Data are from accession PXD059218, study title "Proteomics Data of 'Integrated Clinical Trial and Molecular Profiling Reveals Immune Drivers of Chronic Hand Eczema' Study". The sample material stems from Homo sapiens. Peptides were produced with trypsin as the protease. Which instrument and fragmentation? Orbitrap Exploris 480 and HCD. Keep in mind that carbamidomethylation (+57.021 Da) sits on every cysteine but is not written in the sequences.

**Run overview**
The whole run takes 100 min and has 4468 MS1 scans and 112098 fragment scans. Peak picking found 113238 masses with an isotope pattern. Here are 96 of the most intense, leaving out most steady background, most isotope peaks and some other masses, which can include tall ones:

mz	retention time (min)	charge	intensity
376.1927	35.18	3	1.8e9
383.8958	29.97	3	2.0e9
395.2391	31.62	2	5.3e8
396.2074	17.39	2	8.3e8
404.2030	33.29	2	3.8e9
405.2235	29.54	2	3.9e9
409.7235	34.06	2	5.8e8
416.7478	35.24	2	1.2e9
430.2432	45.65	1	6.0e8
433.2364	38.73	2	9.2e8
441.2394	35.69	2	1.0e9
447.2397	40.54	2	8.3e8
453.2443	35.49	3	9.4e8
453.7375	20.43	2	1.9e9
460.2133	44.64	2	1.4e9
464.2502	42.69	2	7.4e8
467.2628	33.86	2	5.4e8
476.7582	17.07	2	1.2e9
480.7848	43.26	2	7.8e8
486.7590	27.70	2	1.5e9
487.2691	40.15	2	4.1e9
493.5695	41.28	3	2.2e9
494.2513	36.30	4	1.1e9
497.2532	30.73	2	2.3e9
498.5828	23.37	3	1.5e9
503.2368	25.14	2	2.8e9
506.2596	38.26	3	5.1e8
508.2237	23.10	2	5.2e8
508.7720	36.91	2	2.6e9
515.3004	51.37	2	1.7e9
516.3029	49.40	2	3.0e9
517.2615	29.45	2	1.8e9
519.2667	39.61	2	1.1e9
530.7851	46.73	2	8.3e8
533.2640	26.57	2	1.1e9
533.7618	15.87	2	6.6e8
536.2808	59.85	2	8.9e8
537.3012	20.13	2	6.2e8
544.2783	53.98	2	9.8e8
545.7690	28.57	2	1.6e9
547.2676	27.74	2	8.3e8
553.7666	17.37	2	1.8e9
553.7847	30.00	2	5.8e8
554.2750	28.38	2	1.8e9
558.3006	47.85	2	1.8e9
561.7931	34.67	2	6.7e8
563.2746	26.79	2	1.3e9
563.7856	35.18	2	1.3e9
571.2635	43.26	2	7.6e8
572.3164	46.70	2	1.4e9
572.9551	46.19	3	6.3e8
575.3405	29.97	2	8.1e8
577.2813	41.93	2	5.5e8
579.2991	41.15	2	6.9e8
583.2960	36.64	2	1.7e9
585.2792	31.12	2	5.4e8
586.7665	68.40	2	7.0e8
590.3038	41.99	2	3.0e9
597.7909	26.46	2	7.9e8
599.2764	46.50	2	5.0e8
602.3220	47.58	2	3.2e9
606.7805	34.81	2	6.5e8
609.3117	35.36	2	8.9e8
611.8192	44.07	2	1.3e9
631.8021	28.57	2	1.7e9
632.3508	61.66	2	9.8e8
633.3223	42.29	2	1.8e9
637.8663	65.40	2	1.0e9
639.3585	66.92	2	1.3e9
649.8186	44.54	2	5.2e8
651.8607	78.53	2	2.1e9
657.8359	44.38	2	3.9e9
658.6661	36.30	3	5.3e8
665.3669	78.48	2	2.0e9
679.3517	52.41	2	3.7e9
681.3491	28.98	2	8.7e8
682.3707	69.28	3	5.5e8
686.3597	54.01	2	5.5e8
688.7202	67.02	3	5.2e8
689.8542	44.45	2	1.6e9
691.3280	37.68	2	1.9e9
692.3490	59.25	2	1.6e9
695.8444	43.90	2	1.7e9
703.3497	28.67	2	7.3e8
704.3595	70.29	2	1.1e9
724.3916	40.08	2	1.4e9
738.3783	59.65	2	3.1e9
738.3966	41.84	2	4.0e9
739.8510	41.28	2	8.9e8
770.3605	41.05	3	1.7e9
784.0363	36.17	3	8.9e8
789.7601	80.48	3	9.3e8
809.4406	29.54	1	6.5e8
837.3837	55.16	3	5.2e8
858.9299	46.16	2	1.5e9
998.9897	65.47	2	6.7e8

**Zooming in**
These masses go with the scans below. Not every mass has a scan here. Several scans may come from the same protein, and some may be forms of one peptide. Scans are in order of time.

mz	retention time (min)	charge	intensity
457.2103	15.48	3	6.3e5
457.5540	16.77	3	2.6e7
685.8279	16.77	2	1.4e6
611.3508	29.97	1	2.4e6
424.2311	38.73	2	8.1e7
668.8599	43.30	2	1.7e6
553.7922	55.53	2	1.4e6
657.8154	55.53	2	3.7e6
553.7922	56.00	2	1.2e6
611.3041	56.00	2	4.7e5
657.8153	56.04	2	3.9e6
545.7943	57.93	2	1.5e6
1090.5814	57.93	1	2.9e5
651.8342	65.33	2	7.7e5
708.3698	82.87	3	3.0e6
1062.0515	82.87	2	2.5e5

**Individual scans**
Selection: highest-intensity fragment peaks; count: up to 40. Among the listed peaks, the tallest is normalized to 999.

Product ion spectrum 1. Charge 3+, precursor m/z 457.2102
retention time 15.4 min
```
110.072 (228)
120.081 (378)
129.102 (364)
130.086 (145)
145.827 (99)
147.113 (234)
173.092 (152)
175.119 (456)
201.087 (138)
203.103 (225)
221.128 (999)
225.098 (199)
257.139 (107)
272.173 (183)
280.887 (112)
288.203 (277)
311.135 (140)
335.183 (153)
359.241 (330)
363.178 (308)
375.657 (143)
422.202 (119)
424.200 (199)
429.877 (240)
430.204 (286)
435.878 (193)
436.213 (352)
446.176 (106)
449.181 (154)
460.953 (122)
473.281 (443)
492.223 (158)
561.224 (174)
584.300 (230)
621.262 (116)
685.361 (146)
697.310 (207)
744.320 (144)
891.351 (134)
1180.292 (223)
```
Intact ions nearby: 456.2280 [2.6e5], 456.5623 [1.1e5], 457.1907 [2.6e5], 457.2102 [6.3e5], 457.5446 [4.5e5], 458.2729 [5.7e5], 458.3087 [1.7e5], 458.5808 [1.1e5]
Assignments: 175.119 y1 +R, 288.203 y2 +L, 359.241 y3 +A, 473.281 y4 +N, 363.178 b3 +KN[-17.0265]H, 492.223 b4 +E, 621.262 b5 +E, 311.135 b5++, 375.657 b6++ +E, 685.361 y6-CH4SO, 335.183 a3, 435.878 prec-CH4SO+++, 110.072 imm H
Rank 1: KN[-17.0265]HEEEM[+15.9949]NALR
Probability correct: 0.70
Could also be: anything else 0.30
Source protein: Keratin, type I cytoskeletal 14 (KRT14, P02533) (or a close relative), if the peptide is right

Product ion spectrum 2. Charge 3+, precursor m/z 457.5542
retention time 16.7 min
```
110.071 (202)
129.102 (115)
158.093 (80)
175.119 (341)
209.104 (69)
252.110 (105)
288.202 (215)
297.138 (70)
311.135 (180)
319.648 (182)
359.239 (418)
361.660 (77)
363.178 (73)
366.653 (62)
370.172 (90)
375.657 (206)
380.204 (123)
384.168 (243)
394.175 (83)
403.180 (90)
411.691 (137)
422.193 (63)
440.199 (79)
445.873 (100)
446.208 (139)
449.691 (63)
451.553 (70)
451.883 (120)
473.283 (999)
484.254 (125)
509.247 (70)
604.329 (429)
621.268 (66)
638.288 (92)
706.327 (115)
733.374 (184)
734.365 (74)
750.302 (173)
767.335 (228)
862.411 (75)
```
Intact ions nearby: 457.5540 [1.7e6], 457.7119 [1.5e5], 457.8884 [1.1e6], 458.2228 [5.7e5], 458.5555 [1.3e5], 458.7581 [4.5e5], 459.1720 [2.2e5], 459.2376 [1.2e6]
Assignments: 175.119 y1 +R, 288.202 y2 +L, 359.239 y3 +A, 473.283 y4 +N, 604.329 y5 +M, 733.374 y6 +E, 862.411 y7 +E, 380.204 b3 +KNH, 509.247 b4 +E, 638.288 b5 +E, 319.648 b5++, 767.335 b6 +E, 384.168 b6++, 449.691 b7++ +M, 158.093 y1-NH3, 363.178 b3-NH3, 621.268 b5-NH3, 311.135 b5-NH3++, 750.302 b6-NH3, 375.657 b6-NH3++, 451.553 prec-H2O+++, 451.883 prec-NH3+++, 252.110 NH internal, 110.071 imm H
Rank 1: KNHEEEMNALR
Probability correct: 0.99
Source protein: Keratin, type I cytoskeletal 14 (KRT14, P02533) (or a close relative)

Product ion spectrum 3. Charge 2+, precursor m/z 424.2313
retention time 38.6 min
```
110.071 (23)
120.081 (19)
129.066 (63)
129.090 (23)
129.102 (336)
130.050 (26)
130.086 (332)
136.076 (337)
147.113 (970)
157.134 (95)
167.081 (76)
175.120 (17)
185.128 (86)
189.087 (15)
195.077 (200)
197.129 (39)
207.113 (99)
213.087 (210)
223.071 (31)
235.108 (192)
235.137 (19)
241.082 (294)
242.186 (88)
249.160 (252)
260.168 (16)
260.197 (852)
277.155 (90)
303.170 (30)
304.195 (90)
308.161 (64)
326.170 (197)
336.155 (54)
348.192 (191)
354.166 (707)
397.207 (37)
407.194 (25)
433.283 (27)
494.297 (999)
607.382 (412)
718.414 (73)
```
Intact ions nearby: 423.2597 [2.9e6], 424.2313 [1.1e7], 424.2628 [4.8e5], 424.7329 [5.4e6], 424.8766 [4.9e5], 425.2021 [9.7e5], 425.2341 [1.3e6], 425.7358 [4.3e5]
Assignments: 147.113 y1 +K, 260.197 y2 +L, 494.297 y4 +AY, 607.382 y5 +L, 304.195 y5++, 718.414 y6 +E[-18.0106], 241.082 b2 +EE[-18.0106], 354.166 b3 +L, 129.102 y1-H2O, 130.086 y1-NH3, 242.186 y2-H2O, 223.071 b2-H2O, 336.155 b3-H2O, 407.194 b4-H2O, 213.087 a2, 326.170 a3, 157.134 LA-CO internal, 185.128 LA internal, 207.113 AY-CO internal, 235.108 AY internal, 249.160 YL-CO internal, 277.155 YL internal, 348.192 LAY internal, 136.076 imm Y
Rank 1: EE[-18.0106]LAYLK
Probability correct: 0.60
Could also be: E[-18.0106]ELAYLK 0.30
Positional isomers that this scan does not fully resolve.
Source protein: Keratin, type I cytoskeletal 14 (KRT14, P02533) (or a close relative)

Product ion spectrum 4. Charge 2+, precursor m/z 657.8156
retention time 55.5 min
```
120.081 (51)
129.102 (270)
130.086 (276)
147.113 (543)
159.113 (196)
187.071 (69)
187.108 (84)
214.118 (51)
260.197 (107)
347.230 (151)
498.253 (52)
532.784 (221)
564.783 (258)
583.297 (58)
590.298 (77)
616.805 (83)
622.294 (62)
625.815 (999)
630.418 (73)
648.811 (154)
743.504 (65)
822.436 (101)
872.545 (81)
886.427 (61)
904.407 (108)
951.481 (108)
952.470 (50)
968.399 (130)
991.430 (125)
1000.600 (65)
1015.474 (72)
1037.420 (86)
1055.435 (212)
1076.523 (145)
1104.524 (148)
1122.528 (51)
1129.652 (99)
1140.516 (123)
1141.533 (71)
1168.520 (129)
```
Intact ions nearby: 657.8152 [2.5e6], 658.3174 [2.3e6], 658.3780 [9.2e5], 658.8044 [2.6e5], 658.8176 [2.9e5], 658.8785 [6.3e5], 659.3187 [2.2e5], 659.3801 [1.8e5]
Assignments: 147.113 y1 +K, 260.197 y2 +L, 347.230 y3 +S, 498.253 y4 +E[+21.9819], 886.427 y7 +M[+15.9949]QI, 1015.474 y8 +E, 564.783 y9++ +L, 622.294 y10++ +D, 187.071 b2 +AD, 968.399 b8, 1055.435 b9 +S, 1168.520 b10 +L, 129.102 y1-H2O, 130.086 y1-NH3, 822.436 y7-CH4SO, 951.481 y8-CH4SO, 532.784 y9-CH4SO++, 590.298 y10-CH4SO++, 904.407 b8-CH4SO, 991.430 b9-CH4SO, 1037.420 b9-H2O, 1104.524 b10-CH4SO, 1140.516 a10, 625.815 prec-CH4SO++, 648.811 prec-H2O++
Rank 1: ADLEM[+15.9949]QIESLK + a sodium ion in place of a proton (+21.982 Da) (site open)
Probability correct: 0.90
Source protein: Keratin, type I cytoskeletal 14 (KRT14, P02533) (or a close relative)

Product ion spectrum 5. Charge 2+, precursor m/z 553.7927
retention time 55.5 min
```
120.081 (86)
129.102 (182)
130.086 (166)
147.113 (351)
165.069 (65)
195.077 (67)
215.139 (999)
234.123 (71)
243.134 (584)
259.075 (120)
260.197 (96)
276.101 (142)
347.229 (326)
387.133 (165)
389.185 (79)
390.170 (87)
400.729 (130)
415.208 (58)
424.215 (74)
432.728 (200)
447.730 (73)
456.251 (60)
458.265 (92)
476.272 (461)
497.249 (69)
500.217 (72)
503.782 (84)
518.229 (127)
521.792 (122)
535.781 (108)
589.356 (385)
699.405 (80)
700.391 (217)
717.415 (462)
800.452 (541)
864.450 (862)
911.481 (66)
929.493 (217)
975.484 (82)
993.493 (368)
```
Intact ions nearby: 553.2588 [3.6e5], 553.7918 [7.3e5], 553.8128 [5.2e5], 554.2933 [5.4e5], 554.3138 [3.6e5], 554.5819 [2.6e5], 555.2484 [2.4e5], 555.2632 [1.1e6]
Relative to scan 4, the neutral mass is about 208.05 Da lighter. The two peak together, so the shorter may have broken off the longer in the ion source. The peaks in common include scan 4's y1, y2 and y3.
Assignments: 147.113 y1 +K, 260.197 y2 +L, 347.229 y3 +S, 476.272 y4 +E, 589.356 y5 +I, 717.415 y6 +Q, 864.450 y7 +M[+15.9949], 432.728 y7++, 993.493 y8 +E, 497.249 y8++, 243.134 b2 +LE, 390.170 b3 +M[+15.9949], 518.229 b4 +Q, 129.102 y1-H2O, 130.086 y1-NH3, 458.265 y4-H2O, 699.405 y6-H2O, 700.391 y6-NH3, 800.452 y7-CH4SO, 400.729 y7-CH4SO++, 424.215 y7-NH3++, 929.493 y8-CH4SO, 975.484 y8-H2O, 500.217 b4-H2O, 215.139 a2, 521.792 prec-CH4SO++, 276.101 M[+15.9949]Q internal, 389.185 M[+15.9949]QI internal
Rank 1: LEM[+15.9949]QIESLK
Probability correct: 0.99
Source protein: Keratin, type I cytoskeletal 14 (KRT14, P02533) (or a close relative)

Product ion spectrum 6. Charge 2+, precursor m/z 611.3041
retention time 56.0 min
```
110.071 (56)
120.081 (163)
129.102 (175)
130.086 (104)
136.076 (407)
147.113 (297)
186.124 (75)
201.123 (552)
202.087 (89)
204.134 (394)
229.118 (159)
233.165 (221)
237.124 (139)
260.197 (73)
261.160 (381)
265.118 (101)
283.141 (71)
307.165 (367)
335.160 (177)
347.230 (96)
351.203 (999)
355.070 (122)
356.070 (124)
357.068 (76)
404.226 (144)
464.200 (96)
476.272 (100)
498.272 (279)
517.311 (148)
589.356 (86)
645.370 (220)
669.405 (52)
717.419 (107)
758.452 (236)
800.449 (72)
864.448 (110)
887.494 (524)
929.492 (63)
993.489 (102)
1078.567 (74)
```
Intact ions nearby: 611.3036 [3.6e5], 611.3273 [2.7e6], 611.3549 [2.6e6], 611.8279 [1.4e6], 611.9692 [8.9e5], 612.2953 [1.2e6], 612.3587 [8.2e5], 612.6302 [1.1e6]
Against scan 5, the neutral mass is about 115.02 Da heavier. The peaks in common include that scan's y1, y2, y3, y4, y5, y6, y7 and y8.
Assignments: 147.113 y1 +K, 260.197 y2 +L, 347.230 y3 +S, 476.272 y4 +E, 589.356 y5 +I, 717.419 y6 +Q, 864.448 y7 +M[+15.9949], 993.489 y8 +E, 229.118 b2 +DL, 129.102 y1-H2O, 130.086 y1-NH3, 800.449 y7-CH4SO, 929.492 y8-CH4SO, 201.123 a2
Rank 1: DLEM[+15.9949]QIESLK
Probability correct: 0.99
Source protein: Keratin, type I cytoskeletal 14 (KRT14, P02533) (or a close relative)

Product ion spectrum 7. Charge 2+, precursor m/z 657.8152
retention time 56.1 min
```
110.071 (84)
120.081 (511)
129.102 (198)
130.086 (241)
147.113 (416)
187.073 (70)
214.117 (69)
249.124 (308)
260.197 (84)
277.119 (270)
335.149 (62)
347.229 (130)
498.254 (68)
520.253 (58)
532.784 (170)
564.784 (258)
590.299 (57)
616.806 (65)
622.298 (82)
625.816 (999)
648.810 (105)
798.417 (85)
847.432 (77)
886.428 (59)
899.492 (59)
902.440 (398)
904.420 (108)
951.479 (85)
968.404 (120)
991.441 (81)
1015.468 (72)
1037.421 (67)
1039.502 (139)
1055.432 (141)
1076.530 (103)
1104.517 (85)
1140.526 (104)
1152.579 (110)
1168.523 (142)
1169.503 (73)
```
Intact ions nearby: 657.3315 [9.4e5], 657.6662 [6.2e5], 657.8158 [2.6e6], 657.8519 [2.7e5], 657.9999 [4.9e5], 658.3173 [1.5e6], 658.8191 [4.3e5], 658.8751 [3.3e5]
Same precursor as scan 4. Recurring here: scan 4's y1, y2, y3, y4, y7, y8, y9++ and y10++.
Assignments: 147.113 y1 +K, 260.197 y2 +L, 347.229 y3 +S, 498.254 y4 +E[+21.9819], 886.428 y7 +M[+15.9949]QI, 1015.468 y8 +E, 564.784 y9++ +L, 622.298 y10++ +D, 187.073 b2 +AD, 968.404 b8, 1055.432 b9 +S, 1168.523 b10 +L, 129.102 y1-H2O, 130.086 y1-NH3, 951.479 y8-CH4SO, 532.784 y9-CH4SO++, 590.299 y10-CH4SO++, 991.441 b9-CH4SO, 1037.421 b9-H2O, 1104.517 b10-CH4SO, 1140.526 a10, 625.816 prec-CH4SO++, 648.810 prec-H2O++
Rank 1: ADLEM[+15.9949]QIESLK + a sodium ion in place of a proton (+21.982 Da) (site open)
Probability correct: 0.90
Source protein: Keratin, type I cytoskeletal 14 (KRT14, P02533) (or a close relative)

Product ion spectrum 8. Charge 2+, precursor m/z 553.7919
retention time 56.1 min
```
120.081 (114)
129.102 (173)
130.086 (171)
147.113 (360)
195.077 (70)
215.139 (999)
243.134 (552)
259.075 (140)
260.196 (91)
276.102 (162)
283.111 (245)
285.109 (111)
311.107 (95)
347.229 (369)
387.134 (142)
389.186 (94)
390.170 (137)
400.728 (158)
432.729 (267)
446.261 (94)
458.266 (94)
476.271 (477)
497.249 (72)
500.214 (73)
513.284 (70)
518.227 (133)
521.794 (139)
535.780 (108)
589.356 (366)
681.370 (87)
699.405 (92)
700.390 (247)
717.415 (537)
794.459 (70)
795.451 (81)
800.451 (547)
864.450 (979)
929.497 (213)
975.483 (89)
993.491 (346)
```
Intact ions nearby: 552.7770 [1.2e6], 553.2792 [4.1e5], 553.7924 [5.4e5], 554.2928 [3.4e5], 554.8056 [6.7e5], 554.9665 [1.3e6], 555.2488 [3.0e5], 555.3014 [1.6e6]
The same precursor as scan 5. The peaks in common include that scan's y3, y4, y5, y6, y7, y7++, y8 and y8++.
Assignments: 147.113 y1 +K, 260.196 y2 +L, 347.229 y3 +S, 476.271 y4 +E, 589.356 y5 +I, 717.415 y6 +Q, 864.450 y7 +M[+15.9949], 432.729 y7++, 993.491 y8 +E, 497.249 y8++, 243.134 b2 +LE, 390.170 b3 +M[+15.9949], 518.227 b4 +Q, 129.102 y1-H2O, 130.086 y1-NH3, 458.266 y4-H2O, 699.405 y6-H2O, 700.390 y6-NH3, 800.451 y7-CH4SO, 400.728 y7-CH4SO++, 929.497 y8-CH4SO, 975.483 y8-H2O, 500.214 b4-H2O, 215.139 a2, 521.794 prec-CH4SO++, 276.102 M[+15.9949]Q internal, 389.186 M[+15.9949]QI internal
Rank 1: LEM[+15.9949]QIESLK
Probability correct: 0.99
Source protein: Keratin, type I cytoskeletal 14 (KRT14, P02533) (or a close relative)

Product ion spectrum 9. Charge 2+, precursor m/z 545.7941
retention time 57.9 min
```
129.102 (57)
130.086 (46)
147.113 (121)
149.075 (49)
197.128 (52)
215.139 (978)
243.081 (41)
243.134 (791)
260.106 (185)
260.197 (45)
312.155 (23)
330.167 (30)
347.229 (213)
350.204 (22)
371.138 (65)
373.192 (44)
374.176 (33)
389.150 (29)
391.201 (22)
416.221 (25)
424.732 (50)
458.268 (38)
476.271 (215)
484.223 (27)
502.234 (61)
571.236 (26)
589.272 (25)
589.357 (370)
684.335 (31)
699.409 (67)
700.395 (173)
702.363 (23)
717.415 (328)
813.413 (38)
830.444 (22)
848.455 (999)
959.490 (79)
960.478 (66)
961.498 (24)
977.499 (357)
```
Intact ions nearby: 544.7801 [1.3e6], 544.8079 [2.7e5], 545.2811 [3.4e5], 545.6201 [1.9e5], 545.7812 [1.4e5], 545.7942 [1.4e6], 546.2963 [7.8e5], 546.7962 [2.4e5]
Relative to scan 8, the neutral mass is about 16.00 Da lighter. Shared peaks include scan 8's b2, y1, y2, y3, y4, y5 and y6. Shifted by that mass, divided by the ion's charge: that scan's b3 to 374.176, b4 to 502.234, y7 to 848.455, y7++ to 424.732, y8 to 977.499.
Assignments: 147.113 y1 +K, 260.197 y2 +L, 347.229 y3 +S, 476.271 y4 +E, 589.357 y5 +I, 717.415 y6 +Q, 848.455 y7 +M, 424.732 y7++, 977.499 y8 +E, 243.134 b2 +LE, 374.176 b3 +M, 502.234 b4 +Q, 129.102 y1-H2O, 130.086 y1-NH3, 699.409 y6-H2O, 700.395 y6-NH3, 350.204 y6-H2O++, 830.444 y7-H2O, 416.221 y7-NH3++, 959.490 y8-H2O, 960.478 y8-NH3, 484.223 b4-H2O, 215.139 a2, 260.106 MQ internal, 312.155 IES-H2O internal, 330.167 IES internal, 371.138 EMQ-H2O internal, 373.192 MQI internal, 389.150 EMQ internal
Rank 1: LEMQIESLK
Probability correct: 0.99
Source protein: Keratin, type I cytoskeletal 14 (KRT14, P02533) (or a close relative)

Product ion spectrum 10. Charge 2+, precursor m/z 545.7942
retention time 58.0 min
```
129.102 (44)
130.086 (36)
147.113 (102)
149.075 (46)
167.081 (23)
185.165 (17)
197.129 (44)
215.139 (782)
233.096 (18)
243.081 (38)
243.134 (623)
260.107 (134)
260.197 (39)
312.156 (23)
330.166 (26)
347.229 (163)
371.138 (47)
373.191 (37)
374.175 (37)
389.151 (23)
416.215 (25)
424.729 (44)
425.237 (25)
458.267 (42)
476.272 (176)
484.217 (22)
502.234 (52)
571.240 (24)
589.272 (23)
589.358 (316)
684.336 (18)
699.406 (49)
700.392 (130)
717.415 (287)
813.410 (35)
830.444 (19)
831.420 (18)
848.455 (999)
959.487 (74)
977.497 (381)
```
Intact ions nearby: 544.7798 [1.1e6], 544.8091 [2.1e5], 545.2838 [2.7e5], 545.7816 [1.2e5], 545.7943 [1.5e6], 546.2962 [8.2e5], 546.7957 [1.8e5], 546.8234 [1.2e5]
Same precursor as scan 9 and at about the same time. Shared peaks include that scan's y2, y3, y4, y5, y6, y7, y7++ and y8.
Assignments: 147.113 y1 +K, 260.197 y2 +L, 347.229 y3 +S, 476.272 y4 +E, 589.358 y5 +I, 717.415 y6 +Q, 848.455 y7 +M, 424.729 y7++, 977.497 y8 +E, 243.134 b2 +LE, 374.175 b3 +M, 502.234 b4 +Q, 129.102 y1-H2O, 130.086 y1-NH3, 699.406 y6-H2O, 700.392 y6-NH3, 830.444 y7-H2O, 416.215 y7-NH3++, 959.487 y8-H2O, 215.139 a2, 260.107 MQ internal, 312.156 IES-H2O internal, 330.166 IES internal, 371.138 EMQ-H2O internal, 373.191 MQI internal, 389.151 EMQ internal
Rank 1: LEMQIESLK
Probability correct: 0.99
Source protein: Keratin, type I cytoskeletal 14 (KRT14, P02533) (or a close relative)

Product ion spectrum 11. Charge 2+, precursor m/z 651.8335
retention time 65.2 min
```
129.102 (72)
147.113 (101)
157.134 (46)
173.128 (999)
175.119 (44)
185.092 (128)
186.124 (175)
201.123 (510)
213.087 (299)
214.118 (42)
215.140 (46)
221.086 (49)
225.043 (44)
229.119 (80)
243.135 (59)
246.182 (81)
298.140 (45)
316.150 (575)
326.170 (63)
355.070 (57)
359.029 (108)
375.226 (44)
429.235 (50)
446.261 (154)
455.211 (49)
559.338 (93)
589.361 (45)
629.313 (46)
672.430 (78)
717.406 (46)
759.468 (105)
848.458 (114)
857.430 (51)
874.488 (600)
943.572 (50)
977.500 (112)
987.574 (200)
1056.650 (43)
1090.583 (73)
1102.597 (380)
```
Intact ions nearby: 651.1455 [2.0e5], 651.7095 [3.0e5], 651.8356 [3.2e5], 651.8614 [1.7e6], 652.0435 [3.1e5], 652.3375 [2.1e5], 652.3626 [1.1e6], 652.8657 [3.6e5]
Against scan 10, this peptide measures about 212.08 Da heavier. Recurring here: that scan's y1, y5, y6, y7 and y8. Shifted by that mass: scan 10's b2 to 455.211 (b4 here).
Assignments: 147.113 y1 +K, 589.361 y5, 717.406 y6 +Q, 848.458 y7 +M, 977.500 y8 +E, 1090.583 y9 +L, 213.087 b2 +[+26.0157]-AD, 326.170 b3 +L, 455.211 b4 +E, 129.102 y1-H2O, 185.092 a2
Rank 1: [+26.0157]-ADLEMQIESLK
Probability correct: 0.80
Could also be: anything else 0.20
Source protein: Keratin, type I cytoskeletal 14 (KRT14, P02533) (or a close relative), if the peptide is right

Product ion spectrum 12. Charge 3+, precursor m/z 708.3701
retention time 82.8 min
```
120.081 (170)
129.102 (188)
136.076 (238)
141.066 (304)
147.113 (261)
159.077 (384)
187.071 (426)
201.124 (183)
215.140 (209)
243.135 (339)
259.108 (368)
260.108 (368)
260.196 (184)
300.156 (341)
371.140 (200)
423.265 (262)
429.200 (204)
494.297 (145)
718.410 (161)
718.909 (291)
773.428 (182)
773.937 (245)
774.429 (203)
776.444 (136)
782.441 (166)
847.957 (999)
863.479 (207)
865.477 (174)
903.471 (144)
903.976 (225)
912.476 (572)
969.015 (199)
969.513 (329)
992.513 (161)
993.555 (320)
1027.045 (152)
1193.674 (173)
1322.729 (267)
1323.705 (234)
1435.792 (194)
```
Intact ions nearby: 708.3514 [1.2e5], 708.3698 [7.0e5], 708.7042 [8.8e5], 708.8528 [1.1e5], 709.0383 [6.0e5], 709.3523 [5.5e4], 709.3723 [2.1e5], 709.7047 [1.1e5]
Against scan 4, this peptide measures about 808.47 Da heavier. The peaks in common include that scan's b2, y1 and y2. Moved by the same mass, divided by the ion's charge: that scan's y9++ to 969.015 (y16++ here).
Assignments: 147.113 y1 +K, 260.196 y2 +L, 423.265 y3 +Y, 494.297 y4 +A, 865.477 y7 +EEL, 993.555 y8 +K, 1193.674 y10 +SL, 1322.729 y11 +E, 1435.792 y12 +I, 718.410 y12++, 782.441 y13++ +Q, 847.957 y14++ +M, 912.476 y15++ +E, 969.015 y16++ +L, 187.071 b2 +AD, 300.156 b3 +L, 429.200 b4 +E, 129.102 y1-H2O, 773.428 y13-H2O++, 903.471 y15-H2O++, 903.976 y15-NH3++, 159.077 a2, 201.124 SL internal, 215.140 LE-CO internal, 243.135 LE internal, 260.108 MQ internal, 136.076 imm Y, 969.513 y16++ M+1
Rank 1: ADLEMQIESLKEELAYLK
Probability correct: 0.99
Source protein: Keratin, type I cytoskeletal 14 (KRT14, P02533) (or a close relative)

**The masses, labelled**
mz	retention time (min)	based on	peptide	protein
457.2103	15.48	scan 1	KN[-17.0265]HEEEM[+15.9949]NALR (uncertain)	KRT14 (or a close relative), if the peptide is right
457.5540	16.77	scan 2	KNHEEEMNALR	KRT14 (or a close relative)
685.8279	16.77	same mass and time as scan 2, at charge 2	KNHEEEMNALR	KRT14 (or a close relative)
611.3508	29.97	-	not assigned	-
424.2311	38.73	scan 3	EE[-18.0106]LAYLK (site uncertain)	KRT14 (or a close relative)
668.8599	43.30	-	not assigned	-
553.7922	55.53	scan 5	LEM[+15.9949]QIESLK	KRT14 (or a close relative)
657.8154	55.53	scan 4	ADLEM[+15.9949]QIESLK with a sodium ion in place of a proton (+21.982 Da) (unlocalised)	KRT14 (or a close relative)
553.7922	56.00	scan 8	LEM[+15.9949]QIESLK	KRT14 (or a close relative)
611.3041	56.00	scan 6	DLEM[+15.9949]QIESLK	KRT14 (or a close relative)
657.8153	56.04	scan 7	ADLEM[+15.9949]QIESLK and a sodium ion in place of a proton (+21.982 Da), position not fixed by the fragments	KRT14 (or a close relative)
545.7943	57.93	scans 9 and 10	LEMQIESLK	KRT14 (or a close relative)
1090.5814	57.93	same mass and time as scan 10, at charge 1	LEMQIESLK	KRT14 (or a close relative)
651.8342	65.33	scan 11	[+26.0157]-ADLEMQIESLK (uncertain)	KRT14 (or a close relative), if the peptide is right
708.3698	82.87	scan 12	ADLEMQIESLKEELAYLK	KRT14 (or a close relative)
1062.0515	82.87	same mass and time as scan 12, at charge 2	ADLEMQIESLKEELAYLK	KRT14 (or a close relative)

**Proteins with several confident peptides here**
- Scans 2, 3, 4, 5, 6, 7, 8, 9, 10 and 12: 6 peptides of Keratin, type I cytoskeletal 14 (KRT14, P02533). These scans cover residues 233-261 of its 472 residues. 2 of the peptides could also come from a close relative. Scans 1 and 11 may belong here too.